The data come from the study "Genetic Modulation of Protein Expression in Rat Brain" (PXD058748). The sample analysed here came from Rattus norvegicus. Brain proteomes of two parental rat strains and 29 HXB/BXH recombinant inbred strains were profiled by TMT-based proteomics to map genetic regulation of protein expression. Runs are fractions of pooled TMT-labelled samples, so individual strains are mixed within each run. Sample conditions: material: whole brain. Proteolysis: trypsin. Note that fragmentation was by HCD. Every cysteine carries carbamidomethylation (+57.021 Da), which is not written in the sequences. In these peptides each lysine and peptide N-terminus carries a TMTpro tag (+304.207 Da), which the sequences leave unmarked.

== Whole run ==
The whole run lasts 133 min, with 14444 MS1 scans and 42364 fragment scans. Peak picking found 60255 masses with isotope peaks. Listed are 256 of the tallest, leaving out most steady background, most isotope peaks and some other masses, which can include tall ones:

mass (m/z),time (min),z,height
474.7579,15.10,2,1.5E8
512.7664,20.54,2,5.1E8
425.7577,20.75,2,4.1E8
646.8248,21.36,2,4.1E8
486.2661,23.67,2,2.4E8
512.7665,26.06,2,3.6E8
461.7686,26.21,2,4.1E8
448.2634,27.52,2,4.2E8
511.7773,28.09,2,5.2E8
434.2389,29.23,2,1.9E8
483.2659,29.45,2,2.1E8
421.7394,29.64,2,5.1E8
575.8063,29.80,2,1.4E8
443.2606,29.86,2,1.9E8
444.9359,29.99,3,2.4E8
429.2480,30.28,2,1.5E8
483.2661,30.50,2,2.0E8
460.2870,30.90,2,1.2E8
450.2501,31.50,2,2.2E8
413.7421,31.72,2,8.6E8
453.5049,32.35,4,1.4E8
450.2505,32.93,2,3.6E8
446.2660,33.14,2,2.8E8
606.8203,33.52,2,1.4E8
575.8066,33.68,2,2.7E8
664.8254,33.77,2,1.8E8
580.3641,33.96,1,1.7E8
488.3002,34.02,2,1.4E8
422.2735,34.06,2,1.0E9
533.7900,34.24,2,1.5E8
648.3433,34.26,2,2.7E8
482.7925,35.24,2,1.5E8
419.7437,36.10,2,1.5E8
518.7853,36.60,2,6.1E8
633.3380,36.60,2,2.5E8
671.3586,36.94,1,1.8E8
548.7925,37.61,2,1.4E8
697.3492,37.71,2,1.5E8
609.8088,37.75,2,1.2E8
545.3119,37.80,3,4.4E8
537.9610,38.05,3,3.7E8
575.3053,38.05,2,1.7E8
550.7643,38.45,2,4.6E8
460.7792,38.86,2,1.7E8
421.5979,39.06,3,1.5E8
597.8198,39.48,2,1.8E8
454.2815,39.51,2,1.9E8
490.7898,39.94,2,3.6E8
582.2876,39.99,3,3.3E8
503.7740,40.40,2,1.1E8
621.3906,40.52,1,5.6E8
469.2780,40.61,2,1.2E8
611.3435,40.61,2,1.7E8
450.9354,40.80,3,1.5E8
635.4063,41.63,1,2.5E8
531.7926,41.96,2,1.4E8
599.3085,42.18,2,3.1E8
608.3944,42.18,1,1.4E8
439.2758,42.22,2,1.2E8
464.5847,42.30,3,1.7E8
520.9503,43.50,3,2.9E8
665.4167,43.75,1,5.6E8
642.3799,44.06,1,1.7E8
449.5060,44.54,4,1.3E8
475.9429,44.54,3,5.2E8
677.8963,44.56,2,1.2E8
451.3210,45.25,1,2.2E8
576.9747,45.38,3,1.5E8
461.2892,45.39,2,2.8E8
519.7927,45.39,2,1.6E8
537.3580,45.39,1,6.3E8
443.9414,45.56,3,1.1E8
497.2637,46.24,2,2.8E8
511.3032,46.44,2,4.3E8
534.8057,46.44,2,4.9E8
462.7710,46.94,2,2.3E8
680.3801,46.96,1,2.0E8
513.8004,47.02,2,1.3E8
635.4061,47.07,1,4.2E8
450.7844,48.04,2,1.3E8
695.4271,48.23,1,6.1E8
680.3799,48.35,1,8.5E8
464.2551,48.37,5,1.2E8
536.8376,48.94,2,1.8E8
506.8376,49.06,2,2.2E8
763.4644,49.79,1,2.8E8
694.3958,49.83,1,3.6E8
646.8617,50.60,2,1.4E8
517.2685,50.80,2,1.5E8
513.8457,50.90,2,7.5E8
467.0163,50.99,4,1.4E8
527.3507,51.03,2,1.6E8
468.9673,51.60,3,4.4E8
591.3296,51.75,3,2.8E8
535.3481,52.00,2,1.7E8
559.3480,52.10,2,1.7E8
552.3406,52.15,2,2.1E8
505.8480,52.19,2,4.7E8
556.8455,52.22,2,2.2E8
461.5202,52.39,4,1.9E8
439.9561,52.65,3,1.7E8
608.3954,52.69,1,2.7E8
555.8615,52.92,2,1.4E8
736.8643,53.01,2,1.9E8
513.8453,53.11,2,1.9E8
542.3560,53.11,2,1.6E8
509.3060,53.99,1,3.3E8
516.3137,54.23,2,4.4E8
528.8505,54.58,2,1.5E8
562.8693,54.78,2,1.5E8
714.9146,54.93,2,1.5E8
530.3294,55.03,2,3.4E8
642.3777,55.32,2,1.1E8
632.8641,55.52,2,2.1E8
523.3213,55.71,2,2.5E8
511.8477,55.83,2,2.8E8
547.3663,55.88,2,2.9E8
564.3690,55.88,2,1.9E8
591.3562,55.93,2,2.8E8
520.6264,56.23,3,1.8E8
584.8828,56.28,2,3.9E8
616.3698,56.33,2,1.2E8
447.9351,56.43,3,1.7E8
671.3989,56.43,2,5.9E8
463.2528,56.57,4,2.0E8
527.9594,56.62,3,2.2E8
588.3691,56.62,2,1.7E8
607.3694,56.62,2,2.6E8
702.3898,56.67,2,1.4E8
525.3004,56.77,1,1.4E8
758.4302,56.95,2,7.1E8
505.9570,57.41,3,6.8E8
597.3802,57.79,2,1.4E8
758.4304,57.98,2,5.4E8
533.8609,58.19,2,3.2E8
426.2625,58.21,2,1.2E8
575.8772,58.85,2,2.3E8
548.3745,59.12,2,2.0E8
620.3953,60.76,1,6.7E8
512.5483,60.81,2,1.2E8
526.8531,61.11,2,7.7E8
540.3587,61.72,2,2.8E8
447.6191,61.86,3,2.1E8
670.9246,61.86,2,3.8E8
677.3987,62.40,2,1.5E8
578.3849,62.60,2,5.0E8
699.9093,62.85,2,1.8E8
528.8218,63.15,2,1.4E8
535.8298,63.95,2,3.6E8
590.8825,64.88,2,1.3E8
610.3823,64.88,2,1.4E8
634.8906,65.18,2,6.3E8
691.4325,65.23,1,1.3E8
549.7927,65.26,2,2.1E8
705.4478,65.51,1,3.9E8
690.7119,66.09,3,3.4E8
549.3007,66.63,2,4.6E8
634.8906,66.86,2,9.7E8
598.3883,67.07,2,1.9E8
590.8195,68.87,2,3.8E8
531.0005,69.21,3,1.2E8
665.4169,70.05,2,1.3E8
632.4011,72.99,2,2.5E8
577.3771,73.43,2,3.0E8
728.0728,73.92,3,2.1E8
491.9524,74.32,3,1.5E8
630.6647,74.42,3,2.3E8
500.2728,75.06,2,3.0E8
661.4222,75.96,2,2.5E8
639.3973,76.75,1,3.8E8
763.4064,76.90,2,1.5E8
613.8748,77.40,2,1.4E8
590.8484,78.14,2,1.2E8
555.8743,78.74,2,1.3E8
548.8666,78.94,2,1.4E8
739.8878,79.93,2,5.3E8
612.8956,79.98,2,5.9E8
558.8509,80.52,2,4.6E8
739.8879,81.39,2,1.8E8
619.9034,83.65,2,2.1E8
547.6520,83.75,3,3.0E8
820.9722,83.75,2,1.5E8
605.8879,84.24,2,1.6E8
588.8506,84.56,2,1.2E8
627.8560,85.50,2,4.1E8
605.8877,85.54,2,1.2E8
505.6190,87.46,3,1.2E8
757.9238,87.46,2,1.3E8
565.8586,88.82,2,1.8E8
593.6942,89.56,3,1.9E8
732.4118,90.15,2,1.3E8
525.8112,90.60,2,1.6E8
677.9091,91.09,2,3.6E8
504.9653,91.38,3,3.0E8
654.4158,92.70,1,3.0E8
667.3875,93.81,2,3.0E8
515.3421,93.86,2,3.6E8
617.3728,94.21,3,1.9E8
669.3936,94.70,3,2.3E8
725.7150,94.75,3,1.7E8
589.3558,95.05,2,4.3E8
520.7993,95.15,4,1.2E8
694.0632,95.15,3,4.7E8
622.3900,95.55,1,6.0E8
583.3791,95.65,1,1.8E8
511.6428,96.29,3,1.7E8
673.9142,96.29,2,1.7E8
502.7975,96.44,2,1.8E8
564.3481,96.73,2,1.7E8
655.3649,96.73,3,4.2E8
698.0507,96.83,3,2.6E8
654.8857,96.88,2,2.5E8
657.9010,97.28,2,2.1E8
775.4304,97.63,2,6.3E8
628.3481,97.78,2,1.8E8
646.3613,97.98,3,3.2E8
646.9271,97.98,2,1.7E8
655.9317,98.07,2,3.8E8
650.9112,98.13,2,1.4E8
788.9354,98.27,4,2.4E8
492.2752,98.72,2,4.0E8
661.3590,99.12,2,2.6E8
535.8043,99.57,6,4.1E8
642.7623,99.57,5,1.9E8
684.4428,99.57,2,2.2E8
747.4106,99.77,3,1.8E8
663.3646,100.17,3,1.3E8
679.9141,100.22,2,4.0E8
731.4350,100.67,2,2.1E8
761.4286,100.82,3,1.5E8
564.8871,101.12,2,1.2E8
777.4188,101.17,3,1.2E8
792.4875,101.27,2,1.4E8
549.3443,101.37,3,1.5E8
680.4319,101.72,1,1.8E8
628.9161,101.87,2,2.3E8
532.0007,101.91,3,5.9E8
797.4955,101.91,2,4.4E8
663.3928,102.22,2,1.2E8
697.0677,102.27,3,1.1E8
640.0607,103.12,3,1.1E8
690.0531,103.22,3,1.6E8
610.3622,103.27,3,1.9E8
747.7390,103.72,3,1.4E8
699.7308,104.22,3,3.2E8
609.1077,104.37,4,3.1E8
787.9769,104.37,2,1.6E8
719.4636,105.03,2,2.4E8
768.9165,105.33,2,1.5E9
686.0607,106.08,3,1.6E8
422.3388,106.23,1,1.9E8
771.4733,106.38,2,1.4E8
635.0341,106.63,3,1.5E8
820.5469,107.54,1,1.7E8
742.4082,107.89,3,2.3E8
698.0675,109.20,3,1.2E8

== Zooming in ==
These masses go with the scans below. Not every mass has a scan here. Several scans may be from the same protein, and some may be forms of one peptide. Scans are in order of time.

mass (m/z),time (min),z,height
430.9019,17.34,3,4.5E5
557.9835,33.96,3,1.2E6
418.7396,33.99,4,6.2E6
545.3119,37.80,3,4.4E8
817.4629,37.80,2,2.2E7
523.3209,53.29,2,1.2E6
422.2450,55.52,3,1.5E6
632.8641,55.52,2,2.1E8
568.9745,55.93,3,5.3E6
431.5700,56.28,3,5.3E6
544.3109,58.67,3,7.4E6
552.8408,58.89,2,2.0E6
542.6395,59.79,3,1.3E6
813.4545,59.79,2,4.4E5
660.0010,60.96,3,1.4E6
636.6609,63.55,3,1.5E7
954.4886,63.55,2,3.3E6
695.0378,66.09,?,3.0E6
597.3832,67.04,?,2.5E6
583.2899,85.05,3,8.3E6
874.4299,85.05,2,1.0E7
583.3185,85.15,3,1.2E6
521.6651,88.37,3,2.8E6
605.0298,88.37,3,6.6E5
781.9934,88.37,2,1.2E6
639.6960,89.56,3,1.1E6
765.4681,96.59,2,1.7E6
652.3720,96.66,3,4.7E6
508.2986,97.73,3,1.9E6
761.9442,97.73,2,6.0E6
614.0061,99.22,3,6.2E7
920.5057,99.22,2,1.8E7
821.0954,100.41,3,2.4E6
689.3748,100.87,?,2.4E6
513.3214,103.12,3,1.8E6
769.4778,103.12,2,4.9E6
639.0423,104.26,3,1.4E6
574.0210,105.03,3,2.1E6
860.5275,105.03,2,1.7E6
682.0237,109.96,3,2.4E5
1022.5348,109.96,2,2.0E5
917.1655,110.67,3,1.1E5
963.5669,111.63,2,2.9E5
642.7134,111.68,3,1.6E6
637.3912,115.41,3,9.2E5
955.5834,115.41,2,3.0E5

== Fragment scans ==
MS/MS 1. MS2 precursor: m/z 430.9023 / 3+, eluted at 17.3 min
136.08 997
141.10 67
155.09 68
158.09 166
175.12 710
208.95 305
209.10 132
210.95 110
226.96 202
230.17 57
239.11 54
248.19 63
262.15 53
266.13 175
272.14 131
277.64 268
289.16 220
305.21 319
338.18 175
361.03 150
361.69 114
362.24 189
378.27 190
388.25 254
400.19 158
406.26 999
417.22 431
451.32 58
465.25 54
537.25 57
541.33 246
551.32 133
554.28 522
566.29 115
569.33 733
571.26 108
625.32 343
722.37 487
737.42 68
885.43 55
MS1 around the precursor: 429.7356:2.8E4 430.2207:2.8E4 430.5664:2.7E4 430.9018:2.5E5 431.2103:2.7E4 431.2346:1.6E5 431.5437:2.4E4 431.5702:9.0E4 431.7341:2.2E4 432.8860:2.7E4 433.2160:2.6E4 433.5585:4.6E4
ID: TYPAHQNR - 99%
Fragment ions: {"y1": 175.12, "y2": 289.16, "y3": 417.22, "y4": 554.28, "y4^2+": 277.64, "y5": 625.32, "y6": 722.37, "y6^2+": 361.69, "y7": 885.43, "b1": 406.26, "b2": 569.33, "b4": 737.42, "y1-17": 158.09, "y2-17": 272.14, "y3-17": 400.19, "y4-17": 537.25, "b2-18": 551.32, "a1": 378.27, "a2": 541.33, "internal-AH": 209.10, "internal-HQ": 266.13, "Y immonium": 136.08, "tag ion": 305.21}

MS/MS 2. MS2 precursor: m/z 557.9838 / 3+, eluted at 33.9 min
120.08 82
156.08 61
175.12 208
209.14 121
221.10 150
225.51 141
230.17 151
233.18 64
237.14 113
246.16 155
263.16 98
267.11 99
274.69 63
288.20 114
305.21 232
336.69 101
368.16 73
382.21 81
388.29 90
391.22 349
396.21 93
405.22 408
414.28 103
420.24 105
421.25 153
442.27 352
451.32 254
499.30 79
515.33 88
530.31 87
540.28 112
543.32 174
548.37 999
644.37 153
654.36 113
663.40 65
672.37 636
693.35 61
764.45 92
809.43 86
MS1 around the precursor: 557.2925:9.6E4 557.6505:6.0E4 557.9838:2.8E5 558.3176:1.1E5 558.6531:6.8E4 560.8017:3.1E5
ID: HTEHVTDPK - 99%
Fragment ions: {"y1": 451.32, "y2": 548.37, "y2^2+": 274.69, "y3": 663.40, "y4": 764.45, "b1": 442.27, "b2": 543.32, "b3": 672.37, "b3^2+": 336.69, "b4": 809.43, "b4^2+": 405.22, "b2-18^2+": 263.16, "b3-18": 654.36, "b4-18^2+": 396.21, "a1": 414.28, "a2": 515.33, "a3": 644.37, "internal-HV-28": 209.14, "internal-HV": 237.14, "internal-EH": 267.11, "internal-TEH": 368.16, "tag ion": 305.21}

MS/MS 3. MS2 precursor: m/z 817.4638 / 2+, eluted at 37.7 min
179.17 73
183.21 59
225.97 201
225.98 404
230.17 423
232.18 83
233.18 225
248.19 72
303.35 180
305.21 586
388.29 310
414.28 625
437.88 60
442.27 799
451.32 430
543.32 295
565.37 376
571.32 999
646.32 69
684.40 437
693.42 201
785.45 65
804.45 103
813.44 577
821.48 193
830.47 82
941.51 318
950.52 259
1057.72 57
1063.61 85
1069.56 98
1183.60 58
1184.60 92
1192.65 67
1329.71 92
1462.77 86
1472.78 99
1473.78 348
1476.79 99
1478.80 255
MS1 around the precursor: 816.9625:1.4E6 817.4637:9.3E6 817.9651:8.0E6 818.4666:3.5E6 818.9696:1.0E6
ID: HYMITLEVPAR - 80% / another sequence or form - 20%
Fragment ions: {"y5": 571.32, "y6": 684.40, "y7": 785.45, "b1": 442.27, "b5": 950.52, "b6": 1063.61, "b7": 1192.65, "a1": 414.28, "tag ion": 305.21}

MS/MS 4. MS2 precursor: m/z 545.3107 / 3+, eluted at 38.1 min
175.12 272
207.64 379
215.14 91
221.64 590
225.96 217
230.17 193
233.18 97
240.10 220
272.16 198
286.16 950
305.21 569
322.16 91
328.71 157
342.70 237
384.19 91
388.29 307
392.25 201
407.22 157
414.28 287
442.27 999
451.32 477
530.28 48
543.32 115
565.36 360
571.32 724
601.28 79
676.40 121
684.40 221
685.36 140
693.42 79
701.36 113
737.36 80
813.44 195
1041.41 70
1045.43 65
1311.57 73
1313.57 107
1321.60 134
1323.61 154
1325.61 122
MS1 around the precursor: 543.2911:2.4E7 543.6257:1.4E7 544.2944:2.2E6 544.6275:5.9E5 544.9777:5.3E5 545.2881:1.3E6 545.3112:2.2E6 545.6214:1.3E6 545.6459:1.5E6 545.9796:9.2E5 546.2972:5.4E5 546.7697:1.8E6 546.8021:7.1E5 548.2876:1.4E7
ID: HYMITLEVPAR - 55% / another sequence or form - 45%
Fragment ions: {"y1": 175.12, "y5": 571.32, "y5^2+": 286.16, "y6": 684.40, "y6^2+": 342.70, "b1": 442.27, "b1^2+": 221.64, "a1": 414.28, "internal-IT": 215.14, "tag ion": 305.21}

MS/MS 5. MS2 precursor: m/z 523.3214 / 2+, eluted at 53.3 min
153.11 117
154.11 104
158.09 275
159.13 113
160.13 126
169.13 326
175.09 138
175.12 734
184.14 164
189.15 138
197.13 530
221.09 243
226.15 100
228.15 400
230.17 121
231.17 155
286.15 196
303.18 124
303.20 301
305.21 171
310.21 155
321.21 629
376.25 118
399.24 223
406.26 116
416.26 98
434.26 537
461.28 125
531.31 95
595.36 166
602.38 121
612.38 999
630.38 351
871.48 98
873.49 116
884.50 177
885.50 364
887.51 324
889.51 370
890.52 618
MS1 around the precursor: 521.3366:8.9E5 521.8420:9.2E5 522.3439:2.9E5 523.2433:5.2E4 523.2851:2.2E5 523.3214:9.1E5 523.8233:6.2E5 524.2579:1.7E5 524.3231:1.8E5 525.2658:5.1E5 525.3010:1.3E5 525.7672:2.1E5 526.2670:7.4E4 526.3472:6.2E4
ID: EPVIGAR - 95%
Fragment ions: {"y1": 175.12, "y3": 303.18, "y4": 416.26, "y6": 612.38, "b1": 434.26, "b2": 531.31, "b3": 630.38, "y1-17": 158.09, "y3-17": 286.15, "y4-17": 399.24, "y6-17": 595.36, "a1": 406.26, "a3": 602.38, "internal-PVI": 310.21, "tag ion": 305.21}

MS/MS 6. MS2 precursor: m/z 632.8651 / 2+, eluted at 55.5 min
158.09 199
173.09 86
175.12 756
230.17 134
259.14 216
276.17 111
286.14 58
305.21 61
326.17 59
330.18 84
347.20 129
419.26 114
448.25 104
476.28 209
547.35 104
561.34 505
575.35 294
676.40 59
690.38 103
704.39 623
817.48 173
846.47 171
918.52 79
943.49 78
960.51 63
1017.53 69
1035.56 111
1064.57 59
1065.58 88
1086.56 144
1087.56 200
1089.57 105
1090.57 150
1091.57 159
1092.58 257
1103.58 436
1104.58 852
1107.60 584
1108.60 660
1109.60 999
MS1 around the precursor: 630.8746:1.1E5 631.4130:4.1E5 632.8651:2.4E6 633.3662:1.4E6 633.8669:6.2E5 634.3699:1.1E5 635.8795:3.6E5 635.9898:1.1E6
ID: NGVELTATR - 99%
Fragment ions: {"y1": 175.12, "y2": 276.17, "y3": 347.20, "y4": 448.25, "y5": 561.34, "y6": 690.38, "y8": 846.47, "b1": 419.26, "b2": 476.28, "b3": 575.35, "b4": 704.39, "b5": 817.48, "b6": 918.52, "y1-17": 158.09, "y2-17": 259.14, "y3-17": 330.18, "a3": 547.35, "a4": 676.40, "internal-TA": 173.09, "internal-GVE": 286.14, "tag ion": 305.21}

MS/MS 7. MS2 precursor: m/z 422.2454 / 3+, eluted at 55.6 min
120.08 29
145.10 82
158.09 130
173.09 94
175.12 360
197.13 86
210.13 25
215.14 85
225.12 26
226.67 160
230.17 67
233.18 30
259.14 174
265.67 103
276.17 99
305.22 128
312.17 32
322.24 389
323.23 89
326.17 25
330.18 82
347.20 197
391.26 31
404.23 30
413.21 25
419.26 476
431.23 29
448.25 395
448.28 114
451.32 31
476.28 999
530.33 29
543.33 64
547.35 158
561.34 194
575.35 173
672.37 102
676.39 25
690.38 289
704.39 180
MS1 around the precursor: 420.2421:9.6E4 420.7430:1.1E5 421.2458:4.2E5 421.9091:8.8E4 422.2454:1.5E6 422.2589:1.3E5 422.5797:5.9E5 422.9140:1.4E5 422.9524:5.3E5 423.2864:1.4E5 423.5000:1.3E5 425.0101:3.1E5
The same neutral mass as scan 6, at another charge and at about the same time. Recurring here: that scan's b3, b4, y1, y2, y3, y4, y5 and y6.
ID: NGVELTATR - 99%
Fragment ions: {"y1": 175.12, "y2": 276.17, "y3": 347.20, "y4": 448.25, "y5": 561.34, "y6": 690.38, "b1": 419.26, "b2": 476.28, "b3": 575.35, "b4": 704.39, "y1-17": 158.09, "y2-17": 259.14, "y3-17": 330.18, "y4-17": 431.23, "y5-18": 543.33, "y6-18": 672.37, "a1": 391.26, "a2": 448.28, "a3": 547.35, "a4": 676.39, "internal-TA-28": 145.10, "internal-TA": 173.09, "internal-LT-18": 197.13, "internal-LT": 215.14, "tag ion": 305.22}

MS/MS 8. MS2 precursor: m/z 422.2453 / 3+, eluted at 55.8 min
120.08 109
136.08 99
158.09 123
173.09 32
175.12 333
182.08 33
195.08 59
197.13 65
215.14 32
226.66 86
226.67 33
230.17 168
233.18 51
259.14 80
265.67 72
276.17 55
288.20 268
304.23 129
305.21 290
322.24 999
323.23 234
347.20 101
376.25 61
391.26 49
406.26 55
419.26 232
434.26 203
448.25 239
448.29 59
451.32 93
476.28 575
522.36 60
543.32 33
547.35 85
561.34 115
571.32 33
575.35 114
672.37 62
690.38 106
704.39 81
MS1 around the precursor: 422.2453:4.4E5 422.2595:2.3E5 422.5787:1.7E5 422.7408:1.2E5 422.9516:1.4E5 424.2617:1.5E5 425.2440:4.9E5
The same precursor as scan 7 and at about the same time. Recurring here: scan 7's b3, b4, y1, y2, y3, y4, y5 and y6.
ID: NGVELTATR - 99%
Fragment ions: {"y1": 175.12, "y2": 276.17, "y3": 347.20, "y4": 448.25, "y5": 561.34, "y6": 690.38, "b1": 419.26, "b2": 476.28, "b3": 575.35, "b4": 704.39, "y1-17": 158.09, "y2-17": 259.14, "y5-18": 543.32, "y6-18": 672.37, "a1": 391.26, "a2": 448.29, "a3": 547.35, "internal-TA": 173.09, "internal-LT-18": 197.13, "internal-LT": 215.14, "tag ion": 305.21}

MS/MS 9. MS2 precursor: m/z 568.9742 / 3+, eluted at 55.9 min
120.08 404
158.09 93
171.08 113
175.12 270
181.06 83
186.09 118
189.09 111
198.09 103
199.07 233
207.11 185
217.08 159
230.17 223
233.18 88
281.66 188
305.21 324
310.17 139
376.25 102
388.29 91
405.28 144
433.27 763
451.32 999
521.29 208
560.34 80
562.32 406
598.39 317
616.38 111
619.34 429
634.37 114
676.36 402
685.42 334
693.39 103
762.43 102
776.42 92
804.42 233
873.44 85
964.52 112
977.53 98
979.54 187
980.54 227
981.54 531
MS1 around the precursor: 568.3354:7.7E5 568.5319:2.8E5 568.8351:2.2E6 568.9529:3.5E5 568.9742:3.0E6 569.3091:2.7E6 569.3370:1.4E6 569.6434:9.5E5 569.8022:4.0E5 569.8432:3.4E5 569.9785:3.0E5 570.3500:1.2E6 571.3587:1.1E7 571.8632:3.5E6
ID: QEGGQSESFK - 99%
Fragment ions: {"y1": 451.32, "y2": 598.39, "y3": 685.42, "b1": 433.27, "b2": 562.32, "b3": 619.34, "b4": 676.36, "b5": 804.42, "b6-18": 873.44, "a1": 405.28, "a5": 776.42, "internal-GQ-28": 158.09, "internal-GQ": 186.09, "internal-SE-28": 189.09, "internal-SE-18": 199.07, "internal-SE": 217.08, "F immonium": 120.08, "tag ion": 305.21}

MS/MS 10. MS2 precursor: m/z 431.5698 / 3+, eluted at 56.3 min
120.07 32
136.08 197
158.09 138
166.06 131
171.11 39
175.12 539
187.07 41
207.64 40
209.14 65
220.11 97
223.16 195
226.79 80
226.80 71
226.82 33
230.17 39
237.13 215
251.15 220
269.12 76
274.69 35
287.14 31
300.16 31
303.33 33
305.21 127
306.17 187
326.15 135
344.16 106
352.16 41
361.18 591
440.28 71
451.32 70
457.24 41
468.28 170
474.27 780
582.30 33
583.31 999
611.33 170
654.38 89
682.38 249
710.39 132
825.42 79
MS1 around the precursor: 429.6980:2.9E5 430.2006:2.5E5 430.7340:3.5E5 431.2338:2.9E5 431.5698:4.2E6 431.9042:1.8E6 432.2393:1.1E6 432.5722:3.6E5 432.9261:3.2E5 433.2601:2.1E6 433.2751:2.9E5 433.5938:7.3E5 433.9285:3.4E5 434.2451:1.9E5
ID: YDVHLGER - 99%
Fragment ions: {"y1": 175.12, "y3": 361.18, "y4": 474.27, "y5": 611.33, "y5^2+": 306.17, "y6": 710.39, "y7": 825.42, "b1": 468.28, "b2": 583.31, "b3": 682.38, "y1-17": 158.09, "y2-17": 287.14, "y3-17": 344.16, "y4-17": 457.24, "a1": 440.28, "a3": 654.38, "internal-LG": 171.11, "internal-GE": 187.07, "internal-VH-28": 209.14, "internal-HL-28": 223.16, "internal-VH": 237.13, "internal-HL": 251.15, "internal-LGE": 300.16, "internal-DVH": 352.16, "Y immonium": 136.08, "tag ion": 305.21}

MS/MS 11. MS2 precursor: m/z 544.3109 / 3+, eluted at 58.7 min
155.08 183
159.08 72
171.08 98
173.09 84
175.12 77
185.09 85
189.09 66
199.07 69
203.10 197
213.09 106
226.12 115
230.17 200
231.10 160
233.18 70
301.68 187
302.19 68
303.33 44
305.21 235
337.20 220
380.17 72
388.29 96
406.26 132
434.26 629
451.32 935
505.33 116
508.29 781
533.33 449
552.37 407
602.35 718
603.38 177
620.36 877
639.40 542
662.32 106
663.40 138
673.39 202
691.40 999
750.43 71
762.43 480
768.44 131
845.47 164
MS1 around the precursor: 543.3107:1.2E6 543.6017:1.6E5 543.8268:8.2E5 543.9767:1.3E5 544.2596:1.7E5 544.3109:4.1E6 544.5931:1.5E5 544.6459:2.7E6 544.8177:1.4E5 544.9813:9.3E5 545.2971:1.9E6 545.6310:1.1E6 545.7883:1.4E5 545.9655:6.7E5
ID: EVSAATESTK - 99%
Fragment ions: {"y1": 451.32, "y2": 552.37, "y3": 639.40, "y4": 768.44, "b1": 434.26, "b2": 533.33, "b3": 620.36, "b4": 691.40, "b5": 762.43, "y4-18": 750.43, "b3-18": 602.35, "b4-18": 673.39, "b6-18": 845.47, "a1": 406.26, "a2": 505.33, "a4": 663.40, "internal-AT-18": 155.08, "internal-SA": 159.08, "internal-ST-18": 171.08, "internal-AT": 173.09, "internal-ST": 189.09, "internal-TE-28": 203.10, "internal-TE-18": 213.09, "internal-TE": 231.10, "tag ion": 305.21}

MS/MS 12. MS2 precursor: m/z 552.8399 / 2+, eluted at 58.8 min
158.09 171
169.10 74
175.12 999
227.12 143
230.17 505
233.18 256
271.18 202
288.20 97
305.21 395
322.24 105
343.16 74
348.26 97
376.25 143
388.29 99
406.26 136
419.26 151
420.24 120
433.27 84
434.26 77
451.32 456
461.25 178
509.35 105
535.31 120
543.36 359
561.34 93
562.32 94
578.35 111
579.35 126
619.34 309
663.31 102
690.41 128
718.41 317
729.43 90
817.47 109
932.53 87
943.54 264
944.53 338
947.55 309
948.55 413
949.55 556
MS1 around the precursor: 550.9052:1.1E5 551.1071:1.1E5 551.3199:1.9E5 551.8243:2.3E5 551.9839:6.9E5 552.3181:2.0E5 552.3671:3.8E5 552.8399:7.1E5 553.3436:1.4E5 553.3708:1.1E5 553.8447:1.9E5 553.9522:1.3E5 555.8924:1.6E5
ID: AGEGVVLR - 99%
Fragment ions: {"y1": 175.12, "y2": 288.20, "y5": 543.36, "y7": 729.43, "b1": 376.25, "b2": 433.27, "b3": 562.32, "b4": 619.34, "b5": 718.41, "b6": 817.47, "y1-17": 158.09, "y2-17": 271.18, "a1": 348.26, "a5": 690.41, "internal-GEGV": 343.16, "tag ion": 305.21}

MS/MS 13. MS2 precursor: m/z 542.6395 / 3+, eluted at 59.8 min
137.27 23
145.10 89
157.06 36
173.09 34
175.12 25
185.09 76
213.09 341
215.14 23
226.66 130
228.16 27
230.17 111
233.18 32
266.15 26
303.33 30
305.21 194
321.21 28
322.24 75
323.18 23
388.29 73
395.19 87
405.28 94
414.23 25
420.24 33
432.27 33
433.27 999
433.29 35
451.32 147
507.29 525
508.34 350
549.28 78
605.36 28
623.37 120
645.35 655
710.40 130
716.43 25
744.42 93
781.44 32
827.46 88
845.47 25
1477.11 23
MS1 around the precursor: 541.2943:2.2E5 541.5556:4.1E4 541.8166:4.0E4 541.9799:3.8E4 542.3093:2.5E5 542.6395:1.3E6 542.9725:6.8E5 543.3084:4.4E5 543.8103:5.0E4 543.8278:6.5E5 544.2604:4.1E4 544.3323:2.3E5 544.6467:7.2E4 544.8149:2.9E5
ID: QPDVTASDGK - 99%
Fragment ions: {"y1": 451.32, "y2": 508.34, "y3": 623.37, "y4": 710.40, "y5": 781.44, "b1": 433.27, "b3": 645.35, "b4": 744.42, "b5": 845.47, "y3-18": 605.36, "b5-18": 827.46, "a1": 405.28, "a4": 716.43, "internal-TA-28": 145.10, "internal-TA": 173.09, "internal-PD-28": 185.09, "internal-PD": 213.09, "tag ion": 305.21}

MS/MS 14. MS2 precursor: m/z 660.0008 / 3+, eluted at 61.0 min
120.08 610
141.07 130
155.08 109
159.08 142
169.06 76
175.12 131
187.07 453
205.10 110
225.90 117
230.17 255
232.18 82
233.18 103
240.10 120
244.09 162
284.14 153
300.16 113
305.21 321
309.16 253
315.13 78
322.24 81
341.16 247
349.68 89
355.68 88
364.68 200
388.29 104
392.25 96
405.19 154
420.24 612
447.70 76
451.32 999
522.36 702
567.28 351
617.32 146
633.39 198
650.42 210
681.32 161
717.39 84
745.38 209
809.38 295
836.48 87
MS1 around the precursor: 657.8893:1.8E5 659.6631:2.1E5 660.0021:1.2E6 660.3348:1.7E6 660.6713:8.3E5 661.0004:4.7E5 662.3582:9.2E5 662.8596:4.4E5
ID: DM[+15.9949]NQFGEGEQAK - 99%
Fragment ions: {"y1": 451.32, "y2": 522.36, "y3": 650.42, "y5": 836.48, "b1": 420.24, "b2": 567.28, "b3": 681.32, "b4": 809.38, "y3-17": 633.39, "b3-64": 617.32, "b4-64": 745.38, "a1": 392.25, "internal-GE-28": 159.08, "internal-GE-18": 169.06, "internal-GE": 187.07, "internal-FG": 205.10, "internal-GEG": 244.09, "internal-GEQ": 315.13, "F immonium": 120.08, "tag ion": 305.21}

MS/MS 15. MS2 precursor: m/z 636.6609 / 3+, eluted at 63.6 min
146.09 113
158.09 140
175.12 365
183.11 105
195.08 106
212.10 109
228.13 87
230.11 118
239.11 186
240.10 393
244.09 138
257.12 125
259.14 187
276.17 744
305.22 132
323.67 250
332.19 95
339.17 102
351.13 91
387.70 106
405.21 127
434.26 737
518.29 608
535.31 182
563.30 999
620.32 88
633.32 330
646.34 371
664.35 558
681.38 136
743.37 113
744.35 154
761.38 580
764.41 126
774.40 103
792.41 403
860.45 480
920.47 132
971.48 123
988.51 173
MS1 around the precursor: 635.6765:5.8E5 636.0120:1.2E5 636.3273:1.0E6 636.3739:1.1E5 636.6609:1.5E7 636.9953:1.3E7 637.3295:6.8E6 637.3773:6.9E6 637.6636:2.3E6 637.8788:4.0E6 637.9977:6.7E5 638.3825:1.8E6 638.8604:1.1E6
ID: EETQQQVQDLETR - 99%
Fragment ions: {"y1": 175.12, "y2": 276.17, "y3": 405.21, "y4": 518.29, "y5": 633.32, "y6": 761.38, "y7": 860.45, "y8": 988.51, "b1": 434.26, "b2": 563.30, "b3": 664.35, "b4": 792.41, "b5": 920.47, "y1-17": 158.09, "y2-17": 259.14, "y6-18": 743.37, "y6-17": 744.35, "y8-17": 971.48, "b3-18": 646.34, "b4-18": 774.40, "a2": 535.31, "a4": 764.41, "internal-TQ-18": 212.10, "internal-QV": 228.13, "internal-TQ": 230.11, "internal-QD": 244.09, "internal-QQ": 257.12, "tag ion": 305.22}

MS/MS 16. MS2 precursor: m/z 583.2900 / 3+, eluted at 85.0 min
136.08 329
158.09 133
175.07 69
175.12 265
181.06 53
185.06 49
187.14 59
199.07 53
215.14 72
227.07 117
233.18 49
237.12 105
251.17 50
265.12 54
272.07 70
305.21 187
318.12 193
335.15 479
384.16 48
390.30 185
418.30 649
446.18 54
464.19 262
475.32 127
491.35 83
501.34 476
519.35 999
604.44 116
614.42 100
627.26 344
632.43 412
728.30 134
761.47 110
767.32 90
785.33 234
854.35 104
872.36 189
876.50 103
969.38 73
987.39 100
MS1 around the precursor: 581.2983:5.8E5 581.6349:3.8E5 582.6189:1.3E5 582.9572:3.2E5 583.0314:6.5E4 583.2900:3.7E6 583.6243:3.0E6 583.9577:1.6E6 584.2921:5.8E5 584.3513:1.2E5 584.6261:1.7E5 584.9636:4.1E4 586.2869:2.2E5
ID: LTLEDSGTYECR - 99%
Fragment ions: {"y1": 175.12, "y2": 335.15, "y3": 464.19, "y4": 627.26, "y5": 728.30, "y6": 785.33, "y7": 872.36, "y8": 987.39, "b1": 418.30, "b2": 519.35, "b3": 632.43, "b4": 761.47, "b5": 876.50, "y1-17": 158.09, "y2-17": 318.12, "y3-18": 446.18, "y6-18": 767.32, "y6-18^2+": 384.16, "y7-18": 854.35, "y8-18": 969.38, "b2-18": 501.34, "b3-18": 614.42, "a1": 390.30, "a2": 491.35, "a3": 604.44, "internal-TL-28": 187.14, "internal-TL": 215.14, "internal-TY-28": 237.12, "internal-TY": 265.12, "Y immonium": 136.08, "tag ion": 305.21}

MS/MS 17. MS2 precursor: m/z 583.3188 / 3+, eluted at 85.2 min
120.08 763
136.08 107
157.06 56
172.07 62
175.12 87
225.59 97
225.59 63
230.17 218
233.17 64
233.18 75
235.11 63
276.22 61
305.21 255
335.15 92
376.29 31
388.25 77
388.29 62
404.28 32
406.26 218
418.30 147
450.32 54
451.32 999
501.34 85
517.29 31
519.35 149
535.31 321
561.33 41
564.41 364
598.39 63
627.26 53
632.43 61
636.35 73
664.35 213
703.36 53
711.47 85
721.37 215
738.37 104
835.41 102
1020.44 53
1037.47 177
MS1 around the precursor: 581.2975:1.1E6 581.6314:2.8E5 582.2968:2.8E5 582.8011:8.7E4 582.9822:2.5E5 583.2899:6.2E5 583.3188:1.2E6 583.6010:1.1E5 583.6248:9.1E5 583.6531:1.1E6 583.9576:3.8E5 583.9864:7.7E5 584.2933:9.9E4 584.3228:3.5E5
ID: TEEGNSDFLK - 99%
Fragment ions: {"y1": 451.32, "y2": 564.41, "y3": 711.47, "b1": 406.26, "b2": 535.31, "b3": 664.35, "b4": 721.37, "b5": 835.41, "b7": 1037.47, "b2-18": 517.29, "b4-18": 703.36, "b7-17": 1020.44, "a3": 636.35, "internal-GN": 172.07, "F immonium": 120.08, "tag ion": 305.21}

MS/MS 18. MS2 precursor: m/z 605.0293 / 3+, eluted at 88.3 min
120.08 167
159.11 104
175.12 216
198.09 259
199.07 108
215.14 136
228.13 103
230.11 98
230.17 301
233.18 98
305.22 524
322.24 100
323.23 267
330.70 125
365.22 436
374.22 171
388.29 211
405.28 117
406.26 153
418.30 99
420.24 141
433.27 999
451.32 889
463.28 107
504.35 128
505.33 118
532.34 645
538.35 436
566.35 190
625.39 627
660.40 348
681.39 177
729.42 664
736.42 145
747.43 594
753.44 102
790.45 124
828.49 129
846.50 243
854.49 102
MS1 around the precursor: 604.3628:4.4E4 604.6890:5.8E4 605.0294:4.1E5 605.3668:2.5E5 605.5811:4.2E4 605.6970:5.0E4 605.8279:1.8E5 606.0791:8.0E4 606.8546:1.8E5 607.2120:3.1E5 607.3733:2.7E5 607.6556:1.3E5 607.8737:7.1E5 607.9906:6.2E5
ID: QVQSVLTQSSK - 99%
Fragment ions: {"y1": 451.32, "y2": 538.35, "y3": 625.39, "y4": 753.44, "y5": 854.49, "b1": 433.27, "b2": 532.34, "b3": 660.40, "b4": 747.43, "b5": 846.50, "y4-17": 736.42, "b4-18": 729.42, "b5-18": 828.49, "a1": 405.28, "a2": 504.35, "internal-LT": 215.14, "internal-VQ": 228.13, "internal-TQ": 230.11, "tag ion": 305.22}

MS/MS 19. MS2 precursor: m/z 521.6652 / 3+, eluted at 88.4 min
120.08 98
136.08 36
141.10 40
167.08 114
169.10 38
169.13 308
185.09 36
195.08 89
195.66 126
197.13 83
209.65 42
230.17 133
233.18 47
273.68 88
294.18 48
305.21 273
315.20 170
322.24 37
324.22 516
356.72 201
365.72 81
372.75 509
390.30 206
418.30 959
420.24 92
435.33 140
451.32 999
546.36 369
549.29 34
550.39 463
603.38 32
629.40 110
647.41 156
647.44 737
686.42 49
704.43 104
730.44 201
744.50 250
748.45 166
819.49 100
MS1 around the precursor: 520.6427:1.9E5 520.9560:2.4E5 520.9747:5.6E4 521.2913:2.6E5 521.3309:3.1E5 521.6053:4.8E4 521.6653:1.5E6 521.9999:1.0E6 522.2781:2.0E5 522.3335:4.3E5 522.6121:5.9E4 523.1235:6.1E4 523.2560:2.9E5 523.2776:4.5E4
ID: IQTTAPPVK - 99%
Fragment ions: {"y1": 451.32, "y2": 550.39, "y3": 647.44, "y3^2+": 324.22, "y4": 744.50, "y4^2+": 372.75, "b1": 418.30, "b2": 546.36, "b3": 647.41, "b4": 748.45, "b5": 819.49, "b3-18": 629.40, "b4-18": 730.44, "a1": 390.30, "internal-AP-28": 141.10, "internal-AP": 169.10, "internal-PV-28": 169.13, "internal-PV": 197.13, "internal-PPV": 294.18, "tag ion": 305.21}

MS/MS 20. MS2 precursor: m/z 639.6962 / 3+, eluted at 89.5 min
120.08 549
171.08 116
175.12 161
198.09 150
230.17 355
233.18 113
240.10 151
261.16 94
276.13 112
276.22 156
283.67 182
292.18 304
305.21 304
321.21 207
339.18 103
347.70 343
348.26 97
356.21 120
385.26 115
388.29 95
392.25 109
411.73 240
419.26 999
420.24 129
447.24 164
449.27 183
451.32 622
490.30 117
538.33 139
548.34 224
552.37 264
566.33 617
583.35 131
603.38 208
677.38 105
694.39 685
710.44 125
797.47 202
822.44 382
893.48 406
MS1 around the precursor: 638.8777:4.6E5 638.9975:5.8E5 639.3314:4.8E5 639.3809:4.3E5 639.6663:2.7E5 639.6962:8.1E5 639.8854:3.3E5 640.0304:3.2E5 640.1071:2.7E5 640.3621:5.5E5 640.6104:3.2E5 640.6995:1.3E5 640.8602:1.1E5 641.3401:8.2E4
ID: NFQQAVQSASTK - 99%
Fragment ions: {"y1": 451.32, "y2": 552.37, "y4": 710.44, "y5": 797.47, "b1": 419.26, "b2": 566.33, "b3": 694.39, "b4": 822.44, "b5": 893.48, "a2": 538.33, "internal-FQ": 276.13, "F immonium": 120.08, "tag ion": 305.21}

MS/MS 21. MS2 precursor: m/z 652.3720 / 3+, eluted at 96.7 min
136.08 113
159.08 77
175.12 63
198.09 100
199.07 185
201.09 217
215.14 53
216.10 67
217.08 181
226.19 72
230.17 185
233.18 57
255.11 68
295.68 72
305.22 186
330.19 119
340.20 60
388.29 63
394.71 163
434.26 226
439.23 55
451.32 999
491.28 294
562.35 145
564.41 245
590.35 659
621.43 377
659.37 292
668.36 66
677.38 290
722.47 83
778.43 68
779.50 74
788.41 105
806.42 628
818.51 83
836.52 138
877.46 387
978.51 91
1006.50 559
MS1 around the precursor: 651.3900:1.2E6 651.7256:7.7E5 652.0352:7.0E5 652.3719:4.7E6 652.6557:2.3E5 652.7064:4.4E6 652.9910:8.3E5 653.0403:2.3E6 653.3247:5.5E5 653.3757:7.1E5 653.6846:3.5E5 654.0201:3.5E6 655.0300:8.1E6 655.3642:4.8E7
ID: EGVSEAELGGTGLK - 99%
Fragment ions: {"y1": 451.32, "y2": 564.41, "y3": 621.43, "y4": 722.47, "y5": 779.50, "y6": 836.52, "b1": 434.26, "b2": 491.28, "b3": 590.35, "b4": 677.38, "b5": 806.42, "b6": 877.46, "b7": 1006.50, "y6-18": 818.51, "b4-18": 659.37, "b5-18": 788.41, "a3": 562.35, "a5": 778.43, "a7": 978.51, "internal-GT": 159.08, "internal-GGT-18": 198.09, "internal-SE-18": 199.07, "internal-EA": 201.09, "internal-GGT": 216.10, "internal-SE": 217.08, "tag ion": 305.22}

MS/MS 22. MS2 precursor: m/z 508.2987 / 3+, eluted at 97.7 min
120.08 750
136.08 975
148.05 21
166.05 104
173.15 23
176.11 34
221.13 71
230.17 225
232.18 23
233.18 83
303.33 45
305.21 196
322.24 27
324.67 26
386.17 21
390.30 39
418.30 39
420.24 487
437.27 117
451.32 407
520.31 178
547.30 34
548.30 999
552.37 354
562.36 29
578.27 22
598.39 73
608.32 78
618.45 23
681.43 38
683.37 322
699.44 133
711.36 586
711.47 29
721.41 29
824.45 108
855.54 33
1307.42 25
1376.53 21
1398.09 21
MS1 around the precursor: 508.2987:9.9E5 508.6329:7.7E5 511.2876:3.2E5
ID: DQYLFTK - 98%
Fragment ions: {"y1": 451.32, "y2": 552.37, "y3": 699.44, "b1": 420.24, "b2": 548.30, "b3": 711.36, "b4": 824.45, "y3-18": 681.43, "a2": 520.31, "a3": 683.37, "F immonium": 120.08, "Y immonium": 136.08, "tag ion": 305.21}

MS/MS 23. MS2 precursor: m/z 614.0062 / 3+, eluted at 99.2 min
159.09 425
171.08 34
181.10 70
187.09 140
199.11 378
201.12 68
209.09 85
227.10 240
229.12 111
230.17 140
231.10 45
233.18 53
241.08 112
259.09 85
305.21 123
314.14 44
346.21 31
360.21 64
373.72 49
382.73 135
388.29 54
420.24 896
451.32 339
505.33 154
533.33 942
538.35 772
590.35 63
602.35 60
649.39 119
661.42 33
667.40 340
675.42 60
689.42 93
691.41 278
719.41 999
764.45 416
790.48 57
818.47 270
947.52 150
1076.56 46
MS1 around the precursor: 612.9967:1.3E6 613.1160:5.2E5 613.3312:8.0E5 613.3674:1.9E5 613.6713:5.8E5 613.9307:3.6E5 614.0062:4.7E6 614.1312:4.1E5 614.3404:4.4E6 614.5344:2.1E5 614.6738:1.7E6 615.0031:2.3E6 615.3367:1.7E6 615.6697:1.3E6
ID: DIWVEEPESK - 99%
Fragment ions: {"y1": 451.32, "y2": 538.35, "y3": 667.40, "y4": 764.45, "y4^2+": 382.73, "b1": 420.24, "b2": 533.33, "b3": 719.41, "b4": 818.47, "b5": 947.52, "b6": 1076.56, "y3-18": 649.39, "y4-18^2+": 373.72, "a2": 505.33, "a3": 691.41, "a4": 790.48, "internal-EP-28": 199.11, "internal-VE-28": 201.12, "internal-EP-18": 209.09, "internal-EP": 227.10, "internal-VE": 229.12, "internal-EE-28": 231.10, "internal-EE-18": 241.08, "internal-EE": 259.09, "internal-PES": 314.14, "W immonium": 159.09, "tag ion": 305.21}

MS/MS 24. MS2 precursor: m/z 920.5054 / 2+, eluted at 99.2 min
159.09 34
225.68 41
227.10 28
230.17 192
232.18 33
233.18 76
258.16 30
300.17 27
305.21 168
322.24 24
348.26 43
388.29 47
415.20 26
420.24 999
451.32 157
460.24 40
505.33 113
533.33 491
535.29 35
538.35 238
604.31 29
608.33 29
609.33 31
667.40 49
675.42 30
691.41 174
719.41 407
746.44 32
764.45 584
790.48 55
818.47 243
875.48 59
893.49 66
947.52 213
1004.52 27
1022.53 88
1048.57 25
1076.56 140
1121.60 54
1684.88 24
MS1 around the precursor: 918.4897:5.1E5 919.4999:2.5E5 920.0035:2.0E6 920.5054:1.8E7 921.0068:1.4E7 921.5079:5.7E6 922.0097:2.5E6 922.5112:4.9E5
The same neutral mass as scan 23, in a different charge state and at about the same time. The peaks in common include scan 23's b3, b4, b5, b6, y1, y2, y3 and y4.
ID: DIWVEEPESK - 99%
Fragment ions: {"y1": 451.32, "y2": 538.35, "y3": 667.40, "y4": 764.45, "y5": 893.49, "y6": 1022.53, "y7": 1121.60, "b1": 420.24, "b2": 533.33, "b3": 719.41, "b4": 818.47, "b5": 947.52, "b6": 1076.56, "y4-18": 746.44, "y5-18": 875.48, "y6-18": 1004.52, "a2": 505.33, "a3": 691.41, "a4": 790.48, "a6": 1048.57, "internal-EP": 227.10, "internal-IW": 300.17, "internal-WVE": 415.20, "W immonium": 159.09, "tag ion": 305.21}

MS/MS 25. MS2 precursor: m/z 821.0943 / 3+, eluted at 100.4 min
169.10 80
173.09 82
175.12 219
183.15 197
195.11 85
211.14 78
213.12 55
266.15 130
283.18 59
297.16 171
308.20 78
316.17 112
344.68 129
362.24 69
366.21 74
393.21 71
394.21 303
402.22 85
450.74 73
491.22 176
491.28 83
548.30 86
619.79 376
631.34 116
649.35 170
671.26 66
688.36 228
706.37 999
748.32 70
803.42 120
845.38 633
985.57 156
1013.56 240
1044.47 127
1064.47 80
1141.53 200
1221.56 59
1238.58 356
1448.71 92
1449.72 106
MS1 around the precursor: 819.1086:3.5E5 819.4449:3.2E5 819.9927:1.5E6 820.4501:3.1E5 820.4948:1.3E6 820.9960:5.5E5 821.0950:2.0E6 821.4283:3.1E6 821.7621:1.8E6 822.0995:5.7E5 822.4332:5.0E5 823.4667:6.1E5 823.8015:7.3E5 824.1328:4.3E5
ID: GEGTGPPLPLPPAQPGAESGGDR - 99%
Fragment ions: {"y1": 175.12, "y5": 491.22, "y8": 748.32, "y9": 845.38, "y11": 1044.47, "y12": 1141.53, "y13": 1238.58, "y13^2+": 619.79, "y15": 1448.71, "b1": 362.24, "b2": 491.28, "b3": 548.30, "b4": 649.35, "b5": 706.37, "b6": 803.42, "b8": 1013.56, "y13-17": 1221.56, "b4-18": 631.34, "b5-18": 688.36, "a8": 985.57, "internal-PA": 169.10, "internal-PL-28": 183.15, "internal-PP": 195.11, "internal-PL": 211.14, "internal-PPA": 266.15, "internal-PAQ": 297.16, "internal-PPL": 308.20, "internal-PPAQ": 394.21, "y15 isotope": 1449.72}

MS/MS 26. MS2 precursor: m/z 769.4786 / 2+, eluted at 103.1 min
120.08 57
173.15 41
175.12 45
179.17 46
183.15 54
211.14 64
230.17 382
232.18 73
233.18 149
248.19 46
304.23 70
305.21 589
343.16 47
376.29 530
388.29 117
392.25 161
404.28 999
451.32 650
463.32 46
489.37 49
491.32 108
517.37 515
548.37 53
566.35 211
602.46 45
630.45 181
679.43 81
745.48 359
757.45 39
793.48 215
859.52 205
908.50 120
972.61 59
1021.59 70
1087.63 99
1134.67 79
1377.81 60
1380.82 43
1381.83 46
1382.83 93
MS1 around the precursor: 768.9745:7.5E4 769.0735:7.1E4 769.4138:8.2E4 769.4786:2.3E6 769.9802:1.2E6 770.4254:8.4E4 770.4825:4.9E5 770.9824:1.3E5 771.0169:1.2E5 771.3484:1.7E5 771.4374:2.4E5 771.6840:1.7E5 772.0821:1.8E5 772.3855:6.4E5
ID: VLLDNLDK - 99%
Fragment ions: {"y1": 451.32, "y2": 566.35, "y3": 679.43, "y4": 793.48, "y5": 908.50, "y6": 1021.59, "y7": 1134.67, "b1": 404.28, "b2": 517.37, "b3": 630.45, "b4": 745.48, "b5": 859.52, "b6": 972.61, "b7": 1087.63, "a1": 376.29, "a2": 489.37, "a3": 602.46, "internal-LDN": 343.16, "tag ion": 305.21}

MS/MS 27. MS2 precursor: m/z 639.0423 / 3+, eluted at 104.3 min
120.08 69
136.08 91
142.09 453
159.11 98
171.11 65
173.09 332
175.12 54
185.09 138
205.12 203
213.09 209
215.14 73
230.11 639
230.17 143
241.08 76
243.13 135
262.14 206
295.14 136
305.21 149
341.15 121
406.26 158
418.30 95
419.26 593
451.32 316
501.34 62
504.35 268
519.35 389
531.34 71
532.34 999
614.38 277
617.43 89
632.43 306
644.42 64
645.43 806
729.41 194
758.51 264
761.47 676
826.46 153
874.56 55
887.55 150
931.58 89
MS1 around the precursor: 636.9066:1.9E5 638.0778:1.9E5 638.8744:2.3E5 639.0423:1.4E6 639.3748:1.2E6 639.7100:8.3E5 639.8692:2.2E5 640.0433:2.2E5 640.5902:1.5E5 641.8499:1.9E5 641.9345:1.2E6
ID: TLLELGASPDYK - 99%
Fragment ions: {"y1": 451.32, "y2": 614.38, "y3": 729.41, "y4": 826.46, "b1": 406.26, "b2": 519.35, "b3": 632.43, "b4": 761.47, "b5": 874.56, "b6": 931.58, "b2-18": 501.34, "Y immonium": 136.08, "tag ion": 305.21}

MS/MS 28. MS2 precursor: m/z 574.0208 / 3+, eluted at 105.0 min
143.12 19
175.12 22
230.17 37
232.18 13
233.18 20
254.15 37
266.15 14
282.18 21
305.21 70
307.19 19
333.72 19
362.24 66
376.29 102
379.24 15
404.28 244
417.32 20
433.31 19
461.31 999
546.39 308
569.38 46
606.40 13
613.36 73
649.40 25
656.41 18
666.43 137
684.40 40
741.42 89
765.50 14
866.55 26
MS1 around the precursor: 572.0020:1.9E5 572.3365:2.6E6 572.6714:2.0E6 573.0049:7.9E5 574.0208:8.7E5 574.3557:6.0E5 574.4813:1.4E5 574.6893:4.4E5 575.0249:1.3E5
ID: GPPGAGLTVPPALLR - 99%
Fragment ions: {"y1": 175.12, "y5": 569.38, "y6": 666.43, "y6^2+": 333.72, "y7": 765.50, "y8": 866.55, "b1": 362.24, "b4": 613.36, "b5": 684.40, "b6": 741.42, "y6-17": 649.40, "a5": 656.41, "internal-PPA": 266.15, "internal-PAL": 282.18, "internal-PPAL": 379.24, "tag ion": 305.21}

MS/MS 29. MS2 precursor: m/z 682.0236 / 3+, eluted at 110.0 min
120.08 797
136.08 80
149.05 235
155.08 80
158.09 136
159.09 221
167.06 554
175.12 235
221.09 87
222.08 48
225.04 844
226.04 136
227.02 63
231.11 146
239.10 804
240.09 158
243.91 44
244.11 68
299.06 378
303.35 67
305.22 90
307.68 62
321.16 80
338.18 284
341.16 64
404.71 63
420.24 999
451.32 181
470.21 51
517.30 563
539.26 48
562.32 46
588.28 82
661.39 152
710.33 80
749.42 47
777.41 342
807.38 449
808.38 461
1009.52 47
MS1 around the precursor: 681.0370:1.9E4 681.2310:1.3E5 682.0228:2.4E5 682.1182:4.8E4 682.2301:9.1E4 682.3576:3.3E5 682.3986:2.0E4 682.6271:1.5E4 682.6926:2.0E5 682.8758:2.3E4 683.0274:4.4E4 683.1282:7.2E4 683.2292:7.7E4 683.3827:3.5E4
ID: DPPYFTVLPGWEYR - 99%
Fragment ions: {"y1": 175.12, "y2": 338.18, "y5": 710.33, "y6": 807.38, "b1": 420.24, "b2": 517.30, "b4": 777.41, "y1-17": 158.09, "y2-17": 321.16, "a4": 749.42, "internal-PG": 155.08, "internal-GW": 244.11, "internal-PGW": 341.16, "internal-PGWE": 470.21, "F immonium": 120.08, "Y immonium": 136.08, "W immonium": 159.09, "tag ion": 305.22, "y6 isotope": 808.38}

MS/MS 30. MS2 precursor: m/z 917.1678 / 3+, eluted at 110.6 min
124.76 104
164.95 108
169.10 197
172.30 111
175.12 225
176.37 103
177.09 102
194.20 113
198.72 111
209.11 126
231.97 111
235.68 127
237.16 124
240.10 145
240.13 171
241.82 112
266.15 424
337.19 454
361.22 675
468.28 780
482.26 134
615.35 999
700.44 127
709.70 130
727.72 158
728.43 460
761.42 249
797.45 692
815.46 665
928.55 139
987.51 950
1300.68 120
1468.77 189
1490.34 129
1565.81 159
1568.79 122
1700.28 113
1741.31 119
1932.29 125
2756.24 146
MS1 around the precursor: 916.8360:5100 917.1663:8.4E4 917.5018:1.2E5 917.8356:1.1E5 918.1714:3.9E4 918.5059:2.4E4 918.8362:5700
ID: YFISLQQPPAALEPESVVDVSR - 99%
Fragment ions: {"y1": 175.12, "y3": 361.22, "y7": 761.42, "y9": 987.51, "y12": 1300.68, "y14": 1468.77, "y15": 1565.81, "b1": 468.28, "b2": 615.35, "b3": 728.43, "b4": 815.46, "b5": 928.55, "b4-18": 797.45, "a3": 700.44, "internal-PA": 169.10, "internal-PAA": 240.13, "internal-PPA": 266.15, "internal-PPAA": 337.19, "internal-PAALE": 482.26}

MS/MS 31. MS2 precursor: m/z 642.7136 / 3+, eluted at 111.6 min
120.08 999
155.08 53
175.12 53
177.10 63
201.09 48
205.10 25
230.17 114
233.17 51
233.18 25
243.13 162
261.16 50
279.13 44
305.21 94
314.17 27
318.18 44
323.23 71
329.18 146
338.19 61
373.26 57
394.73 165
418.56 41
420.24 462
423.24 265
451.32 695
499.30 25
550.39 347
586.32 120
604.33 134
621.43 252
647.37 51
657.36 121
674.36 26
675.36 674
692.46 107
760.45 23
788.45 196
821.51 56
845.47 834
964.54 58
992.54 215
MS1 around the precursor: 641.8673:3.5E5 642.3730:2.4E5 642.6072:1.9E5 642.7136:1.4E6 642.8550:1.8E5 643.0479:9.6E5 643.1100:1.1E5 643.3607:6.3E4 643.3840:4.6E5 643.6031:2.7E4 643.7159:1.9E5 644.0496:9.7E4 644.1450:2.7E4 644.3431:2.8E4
ID: DPSALGFLEAAVK - 99%
Fragment ions: {"y1": 451.32, "y2": 550.39, "y3": 621.43, "y4": 692.46, "y5": 821.51, "b1": 420.24, "b3": 604.33, "b4": 675.36, "b5": 788.45, "b6": 845.47, "b7": 992.54, "b3-18": 586.32, "b4-18": 657.36, "a4": 647.37, "a5": 760.45, "a7": 964.54, "internal-GF-28": 177.10, "internal-EA": 201.09, "internal-GF": 205.10, "internal-FL-28": 233.17, "internal-LE": 243.13, "internal-FL": 261.16, "internal-LEA": 314.17, "internal-LGF": 318.18, "internal-SALG": 329.18, "F immonium": 120.08, "tag ion": 305.21}

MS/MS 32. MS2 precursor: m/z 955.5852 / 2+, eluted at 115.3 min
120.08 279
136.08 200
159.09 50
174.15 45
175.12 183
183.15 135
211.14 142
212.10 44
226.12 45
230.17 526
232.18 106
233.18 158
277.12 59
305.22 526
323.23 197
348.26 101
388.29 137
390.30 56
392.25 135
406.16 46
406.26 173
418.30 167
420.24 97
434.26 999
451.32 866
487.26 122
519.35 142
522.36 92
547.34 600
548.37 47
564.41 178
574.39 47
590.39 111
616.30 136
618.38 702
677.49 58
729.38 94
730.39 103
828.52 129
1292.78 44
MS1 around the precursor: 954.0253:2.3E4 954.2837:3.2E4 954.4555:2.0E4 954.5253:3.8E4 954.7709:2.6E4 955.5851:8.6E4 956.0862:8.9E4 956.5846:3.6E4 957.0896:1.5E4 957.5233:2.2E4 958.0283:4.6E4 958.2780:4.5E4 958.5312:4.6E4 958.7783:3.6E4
ID: ELAPLFEELIK - 99%
Fragment ions: {"y1": 451.32, "y2": 564.41, "y3": 677.49, "y8": 1292.78, "b1": 434.26, "b2": 547.34, "b3": 618.38, "b5": 828.52, "a1": 406.26, "a2": 519.35, "a3": 590.39, "internal-PL-28": 183.15, "internal-PL": 211.14, "internal-FE": 277.12, "internal-FEE": 406.16, "internal-PLFE": 487.26, "internal-PLFEE": 616.30, "internal-PLFEEL": 729.38, "F immonium": 120.08, "tag ion": 305.22}

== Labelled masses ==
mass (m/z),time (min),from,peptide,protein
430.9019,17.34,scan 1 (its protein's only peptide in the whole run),TYPAHQNR,Wdfy1 (rests on one peptide)
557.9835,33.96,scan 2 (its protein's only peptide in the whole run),HTEHVTDPK,Mgarp (rests on one peptide)
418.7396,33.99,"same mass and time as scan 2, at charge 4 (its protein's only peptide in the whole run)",HTEHVTDPK,Mgarp (rests on one peptide)
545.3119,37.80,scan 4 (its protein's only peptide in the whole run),HYMITLEVPAR (uncertain),"Bcs1l, if the peptide is right (rests on one peptide)"
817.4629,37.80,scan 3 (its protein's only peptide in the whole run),HYMITLEVPAR (uncertain),"Bcs1l, if the peptide is right (rests on one peptide)"
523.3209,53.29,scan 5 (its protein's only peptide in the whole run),EPVIGAR,Chid1 (rests on one peptide)
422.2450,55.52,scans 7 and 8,NGVELTATR,Nptn
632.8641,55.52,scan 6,NGVELTATR,Nptn
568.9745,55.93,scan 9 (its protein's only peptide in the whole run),QEGGQSESFK,Ddx46 (rests on one peptide)
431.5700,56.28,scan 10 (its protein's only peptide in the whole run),YDVHLGER,Ddhd2 (rests on one peptide)
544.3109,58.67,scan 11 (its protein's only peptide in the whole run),EVSAATESTK,Dgkq (rests on one peptide)
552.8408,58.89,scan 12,AGEGVVLR,Igsf9b
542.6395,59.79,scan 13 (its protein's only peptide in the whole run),QPDVTASDGK,Cnst (rests on one peptide)
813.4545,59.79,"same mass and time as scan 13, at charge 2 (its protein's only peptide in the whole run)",QPDVTASDGK,Cnst (rests on one peptide)
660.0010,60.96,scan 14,DM[+15.9949]NQFGEGEQAK,Hdlbp
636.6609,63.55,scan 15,EETQQQVQDLETR,Homer3
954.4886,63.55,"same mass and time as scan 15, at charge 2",EETQQQVQDLETR,Homer3
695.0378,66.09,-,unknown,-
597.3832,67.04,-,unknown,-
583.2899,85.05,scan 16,LTLEDSGTYECR,Nptn
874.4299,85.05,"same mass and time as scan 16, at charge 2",LTLEDSGTYECR,Nptn
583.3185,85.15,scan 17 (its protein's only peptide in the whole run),TEEGNSDFLK,Sos2 (rests on one peptide)
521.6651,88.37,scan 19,IQTTAPPVK,Por
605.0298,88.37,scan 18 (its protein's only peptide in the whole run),QVQSVLTQSSK,Dnaaf9 (rests on one peptide)
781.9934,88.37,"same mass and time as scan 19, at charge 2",IQTTAPPVK,Por
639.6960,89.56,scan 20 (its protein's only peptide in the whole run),NFQQAVQSASTK,Tp53bp2 (rests on one peptide)
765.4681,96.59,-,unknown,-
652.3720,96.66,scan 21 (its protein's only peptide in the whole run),EGVSEAELGGTGLK,Mtcl2 (rests on one peptide)
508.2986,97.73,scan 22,DQYLFTK,Spg7
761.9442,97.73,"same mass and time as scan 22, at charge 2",DQYLFTK,Spg7
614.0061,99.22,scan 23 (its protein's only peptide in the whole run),DIWVEEPESK,Maoa (rests on one peptide)
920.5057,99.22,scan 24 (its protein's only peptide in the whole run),DIWVEEPESK,Maoa (rests on one peptide)
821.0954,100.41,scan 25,GEGTGPPLPLPPAQPGAESGGDR,Atad3a
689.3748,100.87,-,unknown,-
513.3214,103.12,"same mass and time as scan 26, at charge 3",VLLDNLDK,Spg7
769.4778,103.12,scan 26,VLLDNLDK,Spg7
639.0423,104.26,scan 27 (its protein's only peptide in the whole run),TLLELGASPDYK,Shank2 (rests on one peptide)
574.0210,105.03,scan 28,GPPGAGLTVPPALLR,Shank1
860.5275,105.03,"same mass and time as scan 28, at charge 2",GPPGAGLTVPPALLR,Shank1
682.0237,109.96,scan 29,DPPYFTVLPGWEYR,Igsf9b
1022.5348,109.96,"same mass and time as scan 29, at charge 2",DPPYFTVLPGWEYR,Igsf9b
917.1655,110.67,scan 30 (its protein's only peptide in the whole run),YFISLQQPPAALEPESVVDVSR,Rnf25 (rests on one peptide)
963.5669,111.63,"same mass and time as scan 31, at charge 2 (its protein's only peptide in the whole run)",DPSALGFLEAAVK,Syt6 (rests on one peptide)
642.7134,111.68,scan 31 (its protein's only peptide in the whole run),DPSALGFLEAAVK,Syt6 (rests on one peptide)
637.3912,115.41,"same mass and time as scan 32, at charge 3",ELAPLFEELIK,Lamtor3
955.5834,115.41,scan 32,ELAPLFEELIK,Lamtor3

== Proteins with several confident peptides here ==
- Scans 6, 7, 8 and 16: 2 peptides of Neuroplastin (Nptn, P97546). These scans cover residues 106-117 and 186-194 of its 393 residues.
- Scans 12 and 29: 2 peptides of Protein turtle homolog B (Igsf9b, D3ZB51). These scans cover residues 37-44 and 418-431 of its 1328 residues.
- Scans 22 and 26: 2 peptides of Mitochondrial inner membrane m-AAA protease component paraplegin (Spg7, Q7TT47). These scans cover residues 613-619 and 717-724 of its 781 residues.